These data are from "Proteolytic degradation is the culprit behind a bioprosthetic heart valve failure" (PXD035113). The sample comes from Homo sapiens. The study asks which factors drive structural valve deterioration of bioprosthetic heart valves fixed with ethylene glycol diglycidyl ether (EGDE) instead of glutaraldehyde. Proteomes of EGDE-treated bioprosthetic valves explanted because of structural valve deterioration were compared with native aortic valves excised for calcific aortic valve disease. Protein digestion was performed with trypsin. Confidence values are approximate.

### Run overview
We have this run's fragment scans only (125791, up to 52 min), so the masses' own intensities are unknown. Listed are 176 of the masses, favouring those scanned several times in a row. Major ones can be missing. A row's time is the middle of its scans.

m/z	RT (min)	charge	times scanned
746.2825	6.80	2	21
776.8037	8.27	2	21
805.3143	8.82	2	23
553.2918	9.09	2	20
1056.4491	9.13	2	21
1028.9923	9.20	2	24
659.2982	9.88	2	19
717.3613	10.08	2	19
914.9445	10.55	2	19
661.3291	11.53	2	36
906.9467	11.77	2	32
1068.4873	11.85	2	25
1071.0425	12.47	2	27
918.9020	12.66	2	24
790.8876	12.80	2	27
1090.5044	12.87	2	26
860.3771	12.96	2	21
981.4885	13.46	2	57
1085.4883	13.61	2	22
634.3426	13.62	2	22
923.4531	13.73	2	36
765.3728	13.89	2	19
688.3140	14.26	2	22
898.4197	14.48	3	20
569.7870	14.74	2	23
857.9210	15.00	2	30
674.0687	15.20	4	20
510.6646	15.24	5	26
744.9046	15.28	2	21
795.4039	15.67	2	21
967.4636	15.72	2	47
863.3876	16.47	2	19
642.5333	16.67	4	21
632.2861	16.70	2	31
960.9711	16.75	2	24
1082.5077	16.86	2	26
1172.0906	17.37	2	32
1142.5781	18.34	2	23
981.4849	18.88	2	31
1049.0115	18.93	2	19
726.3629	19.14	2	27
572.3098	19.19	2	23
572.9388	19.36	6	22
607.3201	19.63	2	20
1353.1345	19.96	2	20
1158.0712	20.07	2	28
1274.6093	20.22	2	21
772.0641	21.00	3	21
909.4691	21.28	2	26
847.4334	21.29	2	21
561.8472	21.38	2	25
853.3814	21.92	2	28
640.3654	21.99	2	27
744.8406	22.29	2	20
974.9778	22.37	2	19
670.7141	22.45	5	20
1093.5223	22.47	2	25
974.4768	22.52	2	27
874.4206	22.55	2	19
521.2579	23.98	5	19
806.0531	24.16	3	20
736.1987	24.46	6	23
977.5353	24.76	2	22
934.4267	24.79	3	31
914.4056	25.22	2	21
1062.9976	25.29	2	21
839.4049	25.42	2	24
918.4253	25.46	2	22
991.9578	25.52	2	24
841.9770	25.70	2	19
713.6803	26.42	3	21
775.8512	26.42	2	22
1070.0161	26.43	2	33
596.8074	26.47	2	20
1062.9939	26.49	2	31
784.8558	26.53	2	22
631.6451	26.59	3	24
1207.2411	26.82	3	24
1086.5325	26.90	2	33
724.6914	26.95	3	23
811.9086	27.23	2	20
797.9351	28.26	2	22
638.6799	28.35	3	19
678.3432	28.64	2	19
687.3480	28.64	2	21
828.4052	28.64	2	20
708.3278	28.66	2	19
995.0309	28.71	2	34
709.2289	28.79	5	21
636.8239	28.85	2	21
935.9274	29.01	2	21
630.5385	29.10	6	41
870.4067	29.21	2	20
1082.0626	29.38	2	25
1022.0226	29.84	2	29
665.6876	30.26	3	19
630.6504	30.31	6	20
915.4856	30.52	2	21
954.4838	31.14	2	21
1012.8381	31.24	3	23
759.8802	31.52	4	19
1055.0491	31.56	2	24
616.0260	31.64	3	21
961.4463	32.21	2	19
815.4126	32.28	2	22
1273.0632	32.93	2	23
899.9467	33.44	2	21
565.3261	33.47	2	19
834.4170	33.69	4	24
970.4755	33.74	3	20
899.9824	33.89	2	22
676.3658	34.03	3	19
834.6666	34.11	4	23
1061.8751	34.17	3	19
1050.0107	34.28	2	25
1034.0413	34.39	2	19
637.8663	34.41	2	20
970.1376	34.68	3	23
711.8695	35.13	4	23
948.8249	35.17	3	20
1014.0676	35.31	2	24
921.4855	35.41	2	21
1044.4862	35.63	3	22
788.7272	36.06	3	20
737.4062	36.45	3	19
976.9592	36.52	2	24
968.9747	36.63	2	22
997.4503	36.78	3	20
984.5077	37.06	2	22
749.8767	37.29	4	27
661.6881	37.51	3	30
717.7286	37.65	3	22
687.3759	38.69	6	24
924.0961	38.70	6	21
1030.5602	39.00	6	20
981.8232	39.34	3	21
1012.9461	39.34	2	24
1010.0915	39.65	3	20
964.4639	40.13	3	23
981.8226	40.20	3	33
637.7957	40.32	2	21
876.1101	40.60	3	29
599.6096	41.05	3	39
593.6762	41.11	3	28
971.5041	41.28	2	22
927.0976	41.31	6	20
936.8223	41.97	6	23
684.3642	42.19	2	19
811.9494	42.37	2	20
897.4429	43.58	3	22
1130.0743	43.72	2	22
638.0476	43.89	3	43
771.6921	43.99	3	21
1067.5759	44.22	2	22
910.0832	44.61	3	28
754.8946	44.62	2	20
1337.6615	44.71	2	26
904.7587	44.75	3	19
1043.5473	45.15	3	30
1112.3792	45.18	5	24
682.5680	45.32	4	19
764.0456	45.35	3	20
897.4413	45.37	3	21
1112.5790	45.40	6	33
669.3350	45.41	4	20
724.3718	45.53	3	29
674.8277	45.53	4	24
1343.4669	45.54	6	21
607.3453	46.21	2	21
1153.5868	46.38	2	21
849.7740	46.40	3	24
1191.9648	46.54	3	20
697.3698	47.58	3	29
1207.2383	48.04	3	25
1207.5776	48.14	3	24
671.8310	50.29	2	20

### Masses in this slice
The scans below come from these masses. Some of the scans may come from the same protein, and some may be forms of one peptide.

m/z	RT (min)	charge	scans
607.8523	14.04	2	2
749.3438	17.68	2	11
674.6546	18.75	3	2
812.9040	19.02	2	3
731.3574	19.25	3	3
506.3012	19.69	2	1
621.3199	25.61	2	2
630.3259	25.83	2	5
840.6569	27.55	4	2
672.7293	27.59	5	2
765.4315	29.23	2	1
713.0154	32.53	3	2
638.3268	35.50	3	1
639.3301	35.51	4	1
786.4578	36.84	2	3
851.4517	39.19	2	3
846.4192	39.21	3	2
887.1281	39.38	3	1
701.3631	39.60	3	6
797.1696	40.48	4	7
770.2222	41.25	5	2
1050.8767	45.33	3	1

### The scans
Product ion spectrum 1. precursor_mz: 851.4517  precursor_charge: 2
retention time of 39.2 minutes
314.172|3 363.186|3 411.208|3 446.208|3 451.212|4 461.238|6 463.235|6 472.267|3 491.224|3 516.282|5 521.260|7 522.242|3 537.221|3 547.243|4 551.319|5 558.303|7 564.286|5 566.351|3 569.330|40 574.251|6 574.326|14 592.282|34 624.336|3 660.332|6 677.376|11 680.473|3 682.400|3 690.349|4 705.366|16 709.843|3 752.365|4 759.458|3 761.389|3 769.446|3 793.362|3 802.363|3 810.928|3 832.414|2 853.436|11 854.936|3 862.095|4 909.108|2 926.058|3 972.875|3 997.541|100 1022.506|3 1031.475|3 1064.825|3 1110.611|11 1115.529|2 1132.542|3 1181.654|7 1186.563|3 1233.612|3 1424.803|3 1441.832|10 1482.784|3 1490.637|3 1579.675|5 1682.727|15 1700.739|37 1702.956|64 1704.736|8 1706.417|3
Rank 1: MFLEAIPMSIPPEVK (confidence 90%)
Source protein: Alpha-1-antitrypsin (SERPINA1, P01009)
Fragment annotation: y5 at 569.330; y7 at 769.446; y9 at 997.541; y10 at 1110.611; y11 at 1181.654; b5 at 592.282; b6 at 705.366; y5-H2O at 551.319; a5 at 564.286; int(LEA) at 314.172; int(FLEA) at 461.238

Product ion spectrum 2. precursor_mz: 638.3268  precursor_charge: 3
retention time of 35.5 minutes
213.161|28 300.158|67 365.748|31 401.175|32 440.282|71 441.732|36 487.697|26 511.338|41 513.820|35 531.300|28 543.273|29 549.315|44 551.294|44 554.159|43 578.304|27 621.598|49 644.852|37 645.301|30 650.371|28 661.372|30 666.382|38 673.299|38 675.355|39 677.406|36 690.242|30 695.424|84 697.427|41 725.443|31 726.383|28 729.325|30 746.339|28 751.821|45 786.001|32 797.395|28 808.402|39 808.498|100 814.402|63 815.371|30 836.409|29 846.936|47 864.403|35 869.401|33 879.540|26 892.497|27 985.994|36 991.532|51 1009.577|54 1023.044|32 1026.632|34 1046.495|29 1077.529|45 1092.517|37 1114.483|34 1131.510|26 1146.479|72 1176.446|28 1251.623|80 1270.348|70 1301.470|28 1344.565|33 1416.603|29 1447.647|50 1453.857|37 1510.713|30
Rank 1: DGLLDDEEFALANHLIK (confidence 60%)
Source protein: EH domain-containing protein 1 (EHD1, Q9H4M9), if the peptide is right
Fragment annotation: y6 at 695.424; y7 at 808.498; y8 at 879.540; y8++ at 440.282; y9-NH3 at 1009.577

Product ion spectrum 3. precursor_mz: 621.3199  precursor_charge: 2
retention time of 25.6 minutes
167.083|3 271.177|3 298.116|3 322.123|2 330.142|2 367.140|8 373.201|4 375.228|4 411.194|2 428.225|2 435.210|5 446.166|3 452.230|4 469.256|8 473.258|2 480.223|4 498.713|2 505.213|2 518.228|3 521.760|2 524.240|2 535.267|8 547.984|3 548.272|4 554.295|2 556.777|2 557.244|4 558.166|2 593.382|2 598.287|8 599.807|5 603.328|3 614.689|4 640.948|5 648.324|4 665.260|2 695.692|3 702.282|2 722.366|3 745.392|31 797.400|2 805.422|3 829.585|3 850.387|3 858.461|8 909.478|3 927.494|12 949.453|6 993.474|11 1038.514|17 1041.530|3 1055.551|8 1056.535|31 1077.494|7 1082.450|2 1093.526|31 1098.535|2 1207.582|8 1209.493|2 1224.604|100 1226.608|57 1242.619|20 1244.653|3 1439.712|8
Rank 1: WQS[Dehydrated]IPLC[Carbamidomethyl]VEK (confidence 90%)
Source protein: Complement factor H (CFH, P08603)
Fragment annotation: y3 at 375.228; y6 at 745.392; y6++ at 373.201; y7 at 858.461; y8 at 927.494; y9 at 1055.551; y4-NH3 at 518.228; y8-H2O at 909.478; y9-NH3 at 1038.514; b2-NH3 at 298.116; b3-NH3 at 367.140; b4-NH3 at 480.223; b7-NH3 at 850.387; b8-NH3 at 949.453

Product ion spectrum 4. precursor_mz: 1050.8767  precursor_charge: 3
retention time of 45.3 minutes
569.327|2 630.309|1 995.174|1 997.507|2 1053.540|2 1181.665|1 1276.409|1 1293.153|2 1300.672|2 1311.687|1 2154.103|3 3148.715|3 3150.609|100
Rank 1: AVLTIDEKGTEAAGAMFLEAIPMSIPPEVK, carrying a sodium ion in place of a proton (+21.982 Da) at an undetermined site (confidence 40%)
Source protein: Alpha-1-antitrypsin (SERPINA1, P01009), if the peptide is right
Fragment annotation: y5 at 569.327; y11 at 1181.665; b21 at 2154.103; precursor at 3150.609

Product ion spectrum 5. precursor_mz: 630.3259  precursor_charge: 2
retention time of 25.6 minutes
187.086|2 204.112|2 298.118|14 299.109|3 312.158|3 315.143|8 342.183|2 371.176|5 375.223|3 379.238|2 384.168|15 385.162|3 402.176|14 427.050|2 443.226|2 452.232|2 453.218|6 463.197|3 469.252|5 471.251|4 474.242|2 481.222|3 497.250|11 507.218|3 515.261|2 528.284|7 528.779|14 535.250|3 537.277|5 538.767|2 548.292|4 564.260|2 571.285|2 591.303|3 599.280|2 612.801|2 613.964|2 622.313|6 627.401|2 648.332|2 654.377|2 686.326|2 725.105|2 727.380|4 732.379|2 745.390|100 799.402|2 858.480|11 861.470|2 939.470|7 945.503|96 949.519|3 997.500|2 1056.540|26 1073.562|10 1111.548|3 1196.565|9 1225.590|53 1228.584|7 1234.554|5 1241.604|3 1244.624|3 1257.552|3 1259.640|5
Against scan 3, this peptide measures about 18.01 Da heavier. Recurring here: scan 3's y3, y6 and y7. Shifted by that mass: scan 3's y8 to 945.503, y9 to 1073.562.
Rank 1: WQSIPLC[Carbamidomethyl]VEK (confidence 99%)
Source protein: Complement factor H (CFH, P08603)
Fragment annotation: y3 at 375.223; y4 at 535.250; y5 at 648.332; y6 at 745.390; y7 at 858.480; y8 at 945.503; y9 at 1073.562; y9++ at 537.277; b2 at 315.143; b3 at 402.176; b4 at 515.261; y6-H2O at 727.380; y9-NH3 at 1056.540; y9-H2O++ at 528.284; y9-NH3++ at 528.779; b2-NH3 at 298.118; b3-H2O at 384.168; b4-H2O at 497.250; precursor at 1259.640; int(PLC[Carbamidomethyl]) at 371.176; int(PLC[Carbamidomethyl]VE) at 599.280

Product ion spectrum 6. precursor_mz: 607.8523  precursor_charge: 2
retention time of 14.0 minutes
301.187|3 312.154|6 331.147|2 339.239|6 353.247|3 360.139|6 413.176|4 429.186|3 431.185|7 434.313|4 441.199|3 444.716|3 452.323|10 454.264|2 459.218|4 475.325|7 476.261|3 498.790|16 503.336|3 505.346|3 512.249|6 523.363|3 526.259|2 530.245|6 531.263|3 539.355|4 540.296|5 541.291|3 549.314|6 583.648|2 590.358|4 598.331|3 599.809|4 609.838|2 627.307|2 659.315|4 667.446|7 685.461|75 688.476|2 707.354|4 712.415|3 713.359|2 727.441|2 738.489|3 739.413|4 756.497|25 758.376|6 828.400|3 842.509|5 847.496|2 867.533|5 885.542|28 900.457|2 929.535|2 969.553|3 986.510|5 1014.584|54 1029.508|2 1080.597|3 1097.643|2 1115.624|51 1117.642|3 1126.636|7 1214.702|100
Rank 1: VTEEAPLKLSK (confidence 99%)
Source protein: Alpha-1-antitrypsin (SERPINA1, P01009)
Fragment annotation: y4 at 475.325; y6 at 685.461; y7 at 756.497; y8 at 885.542; y9 at 1014.584; y10 at 1115.624; b5 at 530.245; y6-H2O at 667.446; y7-H2O at 738.489; y8-H2O at 867.533; y9-H2O++ at 498.790; y10-H2O++ at 549.314; b3-H2O at 312.154; b4-H2O at 441.199; precursor at 1214.702; int(PLK) at 339.239; int(TEE) at 360.139; int(PLKL) at 452.323; int(PLKLS) at 539.355

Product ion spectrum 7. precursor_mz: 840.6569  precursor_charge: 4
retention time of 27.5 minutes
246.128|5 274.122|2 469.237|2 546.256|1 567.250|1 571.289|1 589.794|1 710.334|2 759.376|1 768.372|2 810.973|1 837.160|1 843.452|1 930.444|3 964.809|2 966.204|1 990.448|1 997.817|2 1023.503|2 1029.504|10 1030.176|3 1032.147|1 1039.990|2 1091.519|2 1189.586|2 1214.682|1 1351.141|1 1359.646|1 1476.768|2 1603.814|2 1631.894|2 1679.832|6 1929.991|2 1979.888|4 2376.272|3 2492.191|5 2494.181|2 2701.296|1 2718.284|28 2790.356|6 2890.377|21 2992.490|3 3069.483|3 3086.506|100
Rank 1: C[Carbamidomethyl]LPVTAPEN[Deamidated]GKIVSSAMEPDREYHFGQAVR (confidence 50%)
Source protein: Complement factor H (CFH, P08603), if the peptide is right
Fragment annotation: y17 at 1979.888; y17++ at 990.448; y18++ at 1039.990; y22 at 2492.191; y24 at 2718.284; y24++ at 1359.646; y25+++ at 930.444; y26 at 2890.377; y28 at 3086.506; y28+++ at 1029.504; b2 at 274.122; b5 at 571.289; y24-NH3 at 2701.296; y24-NH3++ at 1351.141; y28-NH3 at 3069.483; a2 at 246.128

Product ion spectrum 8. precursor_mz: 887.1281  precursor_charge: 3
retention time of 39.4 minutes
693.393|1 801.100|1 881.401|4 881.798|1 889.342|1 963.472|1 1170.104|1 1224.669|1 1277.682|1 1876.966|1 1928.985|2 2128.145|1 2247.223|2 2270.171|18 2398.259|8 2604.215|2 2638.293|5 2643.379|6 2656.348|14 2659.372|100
Rank 1: unknown

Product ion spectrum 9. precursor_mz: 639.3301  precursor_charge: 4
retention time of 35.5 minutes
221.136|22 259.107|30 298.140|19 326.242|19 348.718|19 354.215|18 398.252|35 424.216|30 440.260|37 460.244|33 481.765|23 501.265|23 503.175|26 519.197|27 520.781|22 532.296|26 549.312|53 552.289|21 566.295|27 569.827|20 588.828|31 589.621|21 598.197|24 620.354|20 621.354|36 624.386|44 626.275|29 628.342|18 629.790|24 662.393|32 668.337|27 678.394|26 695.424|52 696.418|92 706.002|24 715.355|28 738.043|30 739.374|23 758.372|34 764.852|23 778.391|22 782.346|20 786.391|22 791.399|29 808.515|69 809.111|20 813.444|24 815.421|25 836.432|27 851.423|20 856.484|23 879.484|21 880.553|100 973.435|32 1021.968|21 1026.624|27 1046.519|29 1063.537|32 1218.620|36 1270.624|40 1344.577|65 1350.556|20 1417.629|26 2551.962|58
Rank 1: LADVDKDGLLDDEEFALANHLIK (confidence 90%)
Source protein: EH domain-containing protein 1 (EHD1, Q9H4M9)
Fragment annotation: y5 at 624.386; y6 at 695.424; y7 at 808.515; y9 at 1026.624; b10++ at 520.781; b12 at 1270.624; b14++ at 764.852; y6-NH3 at 678.394; y10-NH3++ at 569.827; b7-H2O at 739.374

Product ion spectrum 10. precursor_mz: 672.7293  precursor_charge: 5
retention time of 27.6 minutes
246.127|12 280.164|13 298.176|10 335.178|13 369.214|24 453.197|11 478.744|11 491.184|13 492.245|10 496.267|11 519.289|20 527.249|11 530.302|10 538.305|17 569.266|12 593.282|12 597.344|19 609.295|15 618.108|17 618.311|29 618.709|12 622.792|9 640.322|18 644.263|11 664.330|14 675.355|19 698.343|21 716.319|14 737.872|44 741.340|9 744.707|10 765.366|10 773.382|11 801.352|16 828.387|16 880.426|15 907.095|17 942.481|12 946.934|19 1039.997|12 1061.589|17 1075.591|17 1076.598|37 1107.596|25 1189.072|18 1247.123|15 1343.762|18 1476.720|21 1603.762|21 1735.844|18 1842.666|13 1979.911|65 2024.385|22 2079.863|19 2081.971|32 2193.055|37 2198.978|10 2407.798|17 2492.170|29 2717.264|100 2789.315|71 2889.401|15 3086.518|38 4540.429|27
Rank 1: C[Carbamidomethyl]LPVTAPEN[Deamidated]GKIVSSAMEPDREYHFGQAVR (confidence 75%)
Source protein: Complement factor H (CFH, P08603), if the peptide is right
Fragment annotation: y5 at 530.302; y12++ at 737.872; y12+++ at 492.245; y13 at 1603.762; y16++ at 946.934; y17 at 1979.911; y18++ at 1039.997; y21++ at 1189.072; y22 at 2492.170; y25 at 2789.315; y28 at 3086.518; y28^5 at 618.108; a2 at 246.127; int(PVT-H2O) at 280.164; int(PVT) at 298.176; int(PVTA) at 369.214; int(PEN[Deamidated]GK) at 527.249; y28^5 13C at 618.311

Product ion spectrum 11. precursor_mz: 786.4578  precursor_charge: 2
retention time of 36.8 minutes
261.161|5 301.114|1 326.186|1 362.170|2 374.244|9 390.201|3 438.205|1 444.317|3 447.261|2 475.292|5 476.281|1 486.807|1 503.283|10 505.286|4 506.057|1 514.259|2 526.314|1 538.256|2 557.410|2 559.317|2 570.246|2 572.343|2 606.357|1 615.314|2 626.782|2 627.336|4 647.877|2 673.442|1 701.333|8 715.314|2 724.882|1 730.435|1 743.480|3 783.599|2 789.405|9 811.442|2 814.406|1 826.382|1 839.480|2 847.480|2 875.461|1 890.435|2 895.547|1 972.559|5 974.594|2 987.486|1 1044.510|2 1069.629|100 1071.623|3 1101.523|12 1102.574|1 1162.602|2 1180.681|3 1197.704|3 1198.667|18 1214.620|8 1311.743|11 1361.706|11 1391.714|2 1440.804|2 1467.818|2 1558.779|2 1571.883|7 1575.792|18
Rank 1: LFLEPTQADIALLK (confidence 99%)
Source protein: Apolipoprotein(a) (LPA, P08519)
Fragment annotation: y4 at 444.317; y5 at 557.410; y7 at 743.480; y9 at 972.559; y10 at 1069.629; y11 at 1198.667; y12 at 1311.743; b2 at 261.161; b3 at 374.244; b4 at 503.283; y10-H2O++ at 526.314; y12-NH3++ at 647.877; y13-H2O at 1440.804; b7-H2O at 811.442; a4 at 475.292; int(FLE) at 390.201

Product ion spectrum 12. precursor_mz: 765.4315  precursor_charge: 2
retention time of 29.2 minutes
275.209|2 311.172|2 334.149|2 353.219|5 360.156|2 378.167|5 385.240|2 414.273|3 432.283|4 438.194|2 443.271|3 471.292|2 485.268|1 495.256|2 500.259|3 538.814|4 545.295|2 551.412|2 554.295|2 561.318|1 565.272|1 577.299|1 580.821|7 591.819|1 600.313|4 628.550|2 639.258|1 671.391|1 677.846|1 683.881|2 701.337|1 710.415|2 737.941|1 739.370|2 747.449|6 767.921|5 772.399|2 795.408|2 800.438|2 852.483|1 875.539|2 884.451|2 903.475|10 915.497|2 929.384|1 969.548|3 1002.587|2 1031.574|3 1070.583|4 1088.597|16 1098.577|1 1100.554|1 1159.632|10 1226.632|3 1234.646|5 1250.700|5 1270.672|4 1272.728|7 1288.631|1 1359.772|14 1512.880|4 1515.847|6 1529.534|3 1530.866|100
Rank 1: GLSLAGKDQVETALK (confidence 99%)
Source protein: Lymphatic vessel endothelial hyaluronic acid receptor 1 (LYVE1, Q9Y5Y7)
Fragment annotation: y4 at 432.283; y5 at 561.318; y8 at 903.475; y9 at 1031.574; y10 at 1088.597; y11 at 1159.632; y12 at 1272.728; y13 at 1359.772; b10 at 969.548; b10++ at 485.268; b11 at 1098.577; b12++ at 600.313; b13 at 1270.672; y4-H2O at 414.273; y10-H2O at 1070.583; b4-H2O at 353.219

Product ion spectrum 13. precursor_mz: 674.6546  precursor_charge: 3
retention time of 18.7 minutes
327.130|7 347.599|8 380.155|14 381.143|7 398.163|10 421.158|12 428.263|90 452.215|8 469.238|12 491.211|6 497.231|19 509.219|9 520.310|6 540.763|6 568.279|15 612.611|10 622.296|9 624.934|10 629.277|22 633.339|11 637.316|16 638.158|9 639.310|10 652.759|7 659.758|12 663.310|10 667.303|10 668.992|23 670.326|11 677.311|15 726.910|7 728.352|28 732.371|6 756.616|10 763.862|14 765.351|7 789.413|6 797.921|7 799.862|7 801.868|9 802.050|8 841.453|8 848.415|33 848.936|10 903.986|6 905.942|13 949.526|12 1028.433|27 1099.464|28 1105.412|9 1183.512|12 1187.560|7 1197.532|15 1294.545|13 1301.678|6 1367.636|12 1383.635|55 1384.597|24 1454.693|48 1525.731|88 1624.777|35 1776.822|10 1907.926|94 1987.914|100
Rank 1: NPDAVAAPYC[Carbamidomethyl]YTRDPGVR (confidence 90%)
Source protein: Apolipoprotein(a) (LPA, P08519)
Fragment annotation: y4 at 428.263; y11 at 1383.635; y12 at 1454.693; y13 at 1525.731; y14 at 1624.777; y15++ at 848.415; y16++ at 905.942; y17 at 1907.926; b3 at 327.130; b4 at 398.163; b5 at 497.231; b6 at 568.279; b7 at 639.310; b4-H2O at 380.155; b4-NH3 at 381.143; a5 at 469.238; precursor-NH3+++ at 668.992

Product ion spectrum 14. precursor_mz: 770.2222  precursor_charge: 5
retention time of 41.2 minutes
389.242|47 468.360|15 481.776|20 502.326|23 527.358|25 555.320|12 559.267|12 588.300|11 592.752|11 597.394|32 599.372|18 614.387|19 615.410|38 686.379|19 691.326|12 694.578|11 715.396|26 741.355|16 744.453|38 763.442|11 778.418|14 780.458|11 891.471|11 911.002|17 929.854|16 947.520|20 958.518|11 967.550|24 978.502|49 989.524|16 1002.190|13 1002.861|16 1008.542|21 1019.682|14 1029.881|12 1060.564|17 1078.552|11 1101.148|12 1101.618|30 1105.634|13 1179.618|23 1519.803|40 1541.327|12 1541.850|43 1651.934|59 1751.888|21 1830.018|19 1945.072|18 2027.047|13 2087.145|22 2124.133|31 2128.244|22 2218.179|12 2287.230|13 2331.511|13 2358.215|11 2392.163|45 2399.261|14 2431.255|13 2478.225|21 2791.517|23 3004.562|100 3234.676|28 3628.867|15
Rank 1: AKLTISPDYAYGATGHPGIIPPHATLVFDVELLKLE (confidence 90%)
Source protein: Peptidyl-prolyl cis-trans isomerase FKBP1A (FKBP1A, P62942) (or a close relative)
Fragment annotation: y3 at 389.242; y4 at 502.326; y5 at 615.410; y6 at 744.453; y9 at 1105.634; y16++ at 911.002; y17++ at 967.550; y20++ at 1101.148; y26+++ at 929.854; y30+++ at 1078.552; b5 at 527.358; b6 at 614.387; b9 at 989.524; b10 at 1060.564; b20 at 2027.047; b21 at 2124.133; b23 at 2358.215; b23++ at 1179.618; b29 at 3004.562; b29+++ at 1002.190; y5-H2O at 597.394; y19-NH3 at 2087.145

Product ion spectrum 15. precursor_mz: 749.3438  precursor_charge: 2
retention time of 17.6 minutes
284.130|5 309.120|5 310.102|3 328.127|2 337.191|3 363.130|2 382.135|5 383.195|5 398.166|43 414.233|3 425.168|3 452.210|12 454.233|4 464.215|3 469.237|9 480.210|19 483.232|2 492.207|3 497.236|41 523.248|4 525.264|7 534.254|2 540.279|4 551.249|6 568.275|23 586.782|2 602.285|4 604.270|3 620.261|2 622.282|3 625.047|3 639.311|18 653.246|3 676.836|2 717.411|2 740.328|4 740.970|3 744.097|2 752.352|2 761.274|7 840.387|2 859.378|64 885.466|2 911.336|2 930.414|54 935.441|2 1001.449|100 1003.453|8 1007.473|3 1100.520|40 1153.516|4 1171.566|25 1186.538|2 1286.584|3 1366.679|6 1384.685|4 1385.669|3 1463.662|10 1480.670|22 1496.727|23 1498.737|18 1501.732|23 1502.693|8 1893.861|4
Relative to scan 13, this peptide measures about 524.27 Da lighter. Shared peaks include scan 13's b4, b5, b6 and b7. Shifted by that mass: scan 13's y11 to 859.378 (y6 here), y12 to 930.414 (y7 here), y13 to 1001.449 (y8 here), y14 to 1100.520 (y9 here).
Rank 1: NPDAVAAPYC[Carbamidomethyl]YTR (confidence 99%)
Source protein: Apolipoprotein(a) (LPA, P08519)
Fragment annotation: y6 at 859.378; y7 at 930.414; y8 at 1001.449; y9 at 1100.520; y10 at 1171.566; y11 at 1286.584; b4 at 398.166; b5 at 497.236; b6 at 568.275; b7 at 639.311; b3-H2O at 309.120; b3-NH3 at 310.102; b5-NH3 at 480.210; b6-NH3 at 551.249; b7-NH3 at 622.282; a6 at 540.279; int(PDAV) at 383.195; int(PDAVA) at 454.233; int(PDAVAA) at 525.264

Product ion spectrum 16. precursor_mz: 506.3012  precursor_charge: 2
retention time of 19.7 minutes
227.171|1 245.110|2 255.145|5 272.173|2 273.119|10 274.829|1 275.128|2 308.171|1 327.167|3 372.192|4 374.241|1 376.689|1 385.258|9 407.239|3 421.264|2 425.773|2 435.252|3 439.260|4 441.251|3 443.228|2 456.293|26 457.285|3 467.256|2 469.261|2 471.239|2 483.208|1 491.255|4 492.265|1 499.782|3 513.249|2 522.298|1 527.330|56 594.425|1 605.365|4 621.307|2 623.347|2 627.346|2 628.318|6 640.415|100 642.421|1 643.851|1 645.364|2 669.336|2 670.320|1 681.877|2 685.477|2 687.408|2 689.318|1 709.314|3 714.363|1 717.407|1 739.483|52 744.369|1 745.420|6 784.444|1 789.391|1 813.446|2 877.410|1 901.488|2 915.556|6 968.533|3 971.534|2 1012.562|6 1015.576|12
Rank 1: SGQVLAALPR (confidence 99%)
Source protein: Carboxypeptidase B2 (CPB2, Q96IY4)
Fragment annotation: y2 at 272.173; y3 at 385.258; y4 at 456.293; y5 at 527.330; y6 at 640.415; y7 at 739.483; b3 at 273.119; b4 at 372.192; b7 at 627.346; y2-NH3 at 255.145

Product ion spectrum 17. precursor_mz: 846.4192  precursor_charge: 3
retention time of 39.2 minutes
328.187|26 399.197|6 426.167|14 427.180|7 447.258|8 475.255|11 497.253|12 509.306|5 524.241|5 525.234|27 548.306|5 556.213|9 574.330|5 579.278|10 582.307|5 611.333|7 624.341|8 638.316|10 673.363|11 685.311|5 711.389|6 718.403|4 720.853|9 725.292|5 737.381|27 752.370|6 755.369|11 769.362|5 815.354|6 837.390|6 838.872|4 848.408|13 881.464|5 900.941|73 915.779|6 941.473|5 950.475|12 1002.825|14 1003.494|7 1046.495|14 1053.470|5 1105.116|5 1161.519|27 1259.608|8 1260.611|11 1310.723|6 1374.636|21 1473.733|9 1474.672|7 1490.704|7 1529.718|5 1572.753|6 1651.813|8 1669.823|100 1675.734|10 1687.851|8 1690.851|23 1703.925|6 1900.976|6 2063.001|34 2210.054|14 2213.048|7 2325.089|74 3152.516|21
Rank 1: LVDFYVMPVVNVDGYDYSWKK (confidence 99%)
Source protein: Carboxypeptidase B2 (CPB2, Q96IY4)
Fragment annotation: y5 at 711.389; y8 at 1046.495; y9 at 1161.519; y10 at 1260.611; y11 at 1374.636; y13 at 1572.753; y14 at 1669.823; y15++ at 900.941; y16++ at 950.475; y17 at 2063.001; y18 at 2210.054; y19 at 2325.089; b3 at 328.187; b4 at 475.255; b5 at 638.316; b6 at 737.381; y14-H2O at 1651.813; y16-H2O++ at 941.473; b13-H2O at 1473.733; a4 at 447.258; int(DFY) at 426.167; int(PVVNV) at 509.306; int(VDFY) at 525.234

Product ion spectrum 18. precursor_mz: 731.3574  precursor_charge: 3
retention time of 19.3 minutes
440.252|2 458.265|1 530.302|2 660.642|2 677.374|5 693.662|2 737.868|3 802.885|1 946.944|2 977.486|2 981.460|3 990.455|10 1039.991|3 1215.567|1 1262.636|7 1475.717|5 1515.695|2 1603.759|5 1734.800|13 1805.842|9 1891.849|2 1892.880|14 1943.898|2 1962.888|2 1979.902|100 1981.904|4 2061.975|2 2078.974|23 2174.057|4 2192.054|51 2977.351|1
Rank 1: IVSSAMEPDREYHFGQAVR (confidence 99%)
Source protein: Complement factor H (CFH, P08603)
Fragment annotation: y5 at 530.302; y6 at 677.374; y8 at 977.486; y10 at 1262.636; y12++ at 737.868; y13 at 1603.759; y14 at 1734.800; y15 at 1805.842; y16 at 1892.880; y16++ at 946.944; y17 at 1979.902; y17++ at 990.455; y17+++ at 660.642; y18 at 2078.974; y18++ at 1039.991; y18+++ at 693.662; b5 at 458.265; b11 at 1215.567; b13 at 1515.695; y17-NH3 at 1962.888; y17-H2O++ at 981.460; y18-NH3 at 2061.975; b5-H2O at 440.252; precursor at 2192.054

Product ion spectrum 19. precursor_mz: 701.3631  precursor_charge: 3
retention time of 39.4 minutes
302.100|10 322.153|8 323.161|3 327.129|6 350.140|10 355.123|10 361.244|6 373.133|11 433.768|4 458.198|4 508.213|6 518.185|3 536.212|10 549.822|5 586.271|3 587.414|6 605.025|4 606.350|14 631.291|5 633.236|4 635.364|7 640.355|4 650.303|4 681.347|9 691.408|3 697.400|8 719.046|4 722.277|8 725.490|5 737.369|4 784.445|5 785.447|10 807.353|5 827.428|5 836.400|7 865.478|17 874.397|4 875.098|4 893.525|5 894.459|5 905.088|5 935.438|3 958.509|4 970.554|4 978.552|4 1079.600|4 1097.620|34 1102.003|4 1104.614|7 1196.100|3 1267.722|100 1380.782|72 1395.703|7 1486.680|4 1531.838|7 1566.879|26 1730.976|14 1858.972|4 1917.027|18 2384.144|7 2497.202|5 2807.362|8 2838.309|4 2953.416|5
Rank 1: ADGEYWLGLQNMHLLTLK (confidence 99%)
Source protein: Microfibril-associated glycoprotein 4 (MFAP4, P55083)
Fragment annotation: y3 at 361.244; y5 at 587.414; y9 at 1097.620; y11 at 1267.722; y12 at 1380.782; y13 at 1566.879; y14++ at 865.478; y15 at 1858.972; y16++ at 958.509; b4 at 373.133; b6 at 722.277; y9-H2O at 1079.600; b4-H2O at 355.123; b5-H2O at 518.185; int(DGE) at 302.100; int(GEYW) at 536.212

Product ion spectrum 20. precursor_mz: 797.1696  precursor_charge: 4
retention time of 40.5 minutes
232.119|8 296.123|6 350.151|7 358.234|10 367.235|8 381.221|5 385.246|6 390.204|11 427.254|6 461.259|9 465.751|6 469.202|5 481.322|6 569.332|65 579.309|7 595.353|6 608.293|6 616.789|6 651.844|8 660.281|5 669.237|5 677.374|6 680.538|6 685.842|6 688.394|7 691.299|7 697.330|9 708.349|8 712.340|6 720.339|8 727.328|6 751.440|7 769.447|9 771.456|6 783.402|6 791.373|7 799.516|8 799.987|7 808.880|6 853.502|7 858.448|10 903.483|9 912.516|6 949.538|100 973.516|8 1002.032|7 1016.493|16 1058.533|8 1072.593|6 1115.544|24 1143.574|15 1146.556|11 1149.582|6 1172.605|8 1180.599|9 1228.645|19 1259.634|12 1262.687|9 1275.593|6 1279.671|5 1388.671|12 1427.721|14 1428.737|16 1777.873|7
Rank 1: AVLTIDEKGTEAAGAMFLE[Carbamidomethyl]AIPMSIPPEVK (confidence 15%) or AVLTIDEKGTEAAGAMFLEAIPM[Carbamidomethyl]SIPPEVK (confidence 15%) or AVLTIDEKGTEAAGAM[Carbamidomethyl]FLEAIPMSIPPEVK (confidence 10%)
Source protein: Alpha-1-antitrypsin (SERPINA1, P01009), if the peptide is right
Fragment annotation (best match): y5 at 569.332; y7 at 769.447; y24+++ at 858.448; b4 at 385.246; b11++ at 579.309; b12 at 1228.645; y7-H2O at 751.440; y22-H2O++ at 1149.582; b4-H2O at 367.235; b6-H2O at 595.353

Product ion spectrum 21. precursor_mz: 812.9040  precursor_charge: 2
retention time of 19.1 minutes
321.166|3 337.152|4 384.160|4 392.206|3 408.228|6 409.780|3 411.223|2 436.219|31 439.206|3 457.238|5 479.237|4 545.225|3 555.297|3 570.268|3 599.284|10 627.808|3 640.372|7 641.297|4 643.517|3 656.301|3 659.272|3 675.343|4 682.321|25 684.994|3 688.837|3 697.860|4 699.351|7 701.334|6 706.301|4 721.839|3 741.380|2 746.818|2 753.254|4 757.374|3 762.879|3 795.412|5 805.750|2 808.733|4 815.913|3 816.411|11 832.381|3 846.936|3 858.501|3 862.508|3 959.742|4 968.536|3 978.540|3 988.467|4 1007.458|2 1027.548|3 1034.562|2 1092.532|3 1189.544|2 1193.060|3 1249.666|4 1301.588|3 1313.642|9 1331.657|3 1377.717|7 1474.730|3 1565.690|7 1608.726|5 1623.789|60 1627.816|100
Rank 1: unidentified

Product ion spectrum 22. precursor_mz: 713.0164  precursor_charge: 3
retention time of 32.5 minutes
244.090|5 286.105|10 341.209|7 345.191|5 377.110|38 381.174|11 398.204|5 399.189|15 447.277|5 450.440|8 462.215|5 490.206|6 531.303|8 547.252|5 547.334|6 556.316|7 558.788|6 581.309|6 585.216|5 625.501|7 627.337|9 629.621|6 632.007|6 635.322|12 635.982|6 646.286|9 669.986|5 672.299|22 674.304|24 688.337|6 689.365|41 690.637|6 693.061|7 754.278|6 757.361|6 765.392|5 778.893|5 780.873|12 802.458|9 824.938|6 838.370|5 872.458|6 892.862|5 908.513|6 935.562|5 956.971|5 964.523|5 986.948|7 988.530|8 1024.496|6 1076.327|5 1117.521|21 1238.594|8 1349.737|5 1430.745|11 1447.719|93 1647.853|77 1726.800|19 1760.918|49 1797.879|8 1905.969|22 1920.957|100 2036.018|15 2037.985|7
Rank 1: TDC[Carbamidomethyl]LSLPSFENAIPMGEKK (confidence 90%)
Source protein: Complement factor H (CFH, P08603)
Fragment annotation: y6 at 689.365; y6++ at 345.191; y7 at 802.458; y10++ at 558.788; y13 at 1447.719; y15 at 1647.853; y16 at 1760.918; y17 at 1920.957; y18 at 2036.018; b3 at 377.110; b4 at 490.206; y16-NH3++ at 872.458; b6-H2O at 672.299; b18-H2O++ at 986.948; int(PSFENA) at 646.286

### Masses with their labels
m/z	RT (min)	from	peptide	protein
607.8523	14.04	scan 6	VTEEAPLKLSK	SERPINA1
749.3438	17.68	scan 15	NPDAVAAPYC[Carbamidomethyl]YTR	LPA
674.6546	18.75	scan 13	NPDAVAAPYC[Carbamidomethyl]YTRDPGVR	LPA
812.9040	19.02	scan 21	no label	-
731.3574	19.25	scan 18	IVSSAMEPDREYHFGQAVR	CFH
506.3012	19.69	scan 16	SGQVLAALPR	CPB2
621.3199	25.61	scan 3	WQS[Dehydrated]IPLC[Carbamidomethyl]VEK	CFH
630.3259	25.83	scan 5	WQSIPLC[Carbamidomethyl]VEK	CFH
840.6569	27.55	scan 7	C[Carbamidomethyl]LPVTAPEN[Deamidated]GKIVSSAMEPDREYHFGQAVR (uncertain)	CFH, if the peptide is right
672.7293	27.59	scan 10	C[Carbamidomethyl]LPVTAPEN[Deamidated]GKIVSSAMEPDREYHFGQAVR (uncertain)	CFH, if the peptide is right
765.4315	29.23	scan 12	GLSLAGKDQVETALK	LYVE1
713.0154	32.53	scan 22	TDC[Carbamidomethyl]LSLPSFENAIPMGEKK	CFH
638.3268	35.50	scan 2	DGLLDDEEFALANHLIK (uncertain)	EHD1, if the peptide is right
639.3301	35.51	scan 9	LADVDKDGLLDDEEFALANHLIK	EHD1
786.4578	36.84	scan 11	LFLEPTQADIALLK	LPA
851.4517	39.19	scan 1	MFLEAIPMSIPPEVK	SERPINA1
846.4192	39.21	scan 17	LVDFYVMPVVNVDGYDYSWKK	CPB2
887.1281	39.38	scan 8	no label	-
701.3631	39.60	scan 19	ADGEYWLGLQNMHLLTLK	MFAP4
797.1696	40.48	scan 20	AVLTIDEKGTEAAGAMFLE[Carbamidomethyl]AIPMSIPPEVK (only a guess)	SERPINA1, if the peptide is right
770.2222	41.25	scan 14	AKLTISPDYAYGATGHPGIIPPHATLVFDVELLKLE	FKBP1A (or a close relative)
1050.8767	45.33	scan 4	AVLTIDEKGTEAAGAMFLEAIPMSIPPEVK plus a sodium ion in place of a proton (+21.982 Da), site not determined (only a guess)	SERPINA1, if the peptide is right

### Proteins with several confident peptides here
- Scans 1 and 6: 2 peptides of Alpha-1-antitrypsin (SERPINA1, P01009). These scans cover residues 345-355 and 375-389 of its 418 residues. Scans 4 and 20 may belong here too.
- Scans 3, 5, 18 and 22: 3 peptides of Complement factor H (CFH, P08603). These scans cover residues 157-175, 858-867 and 987-1005 of its 1231 residues. Scans 7 and 10 may belong here too.
- Scans 11, 13 and 15: 3 peptides of Apolipoprotein(a) (LPA, P08519). These scans cover residues 79-96 and 1896-1909 of its 2040 residues.
- Scans 16 and 17: 2 peptides of Carboxypeptidase B2 (CPB2, Q96IY4). These scans cover residues 25-34 and 214-234 of its 423 residues.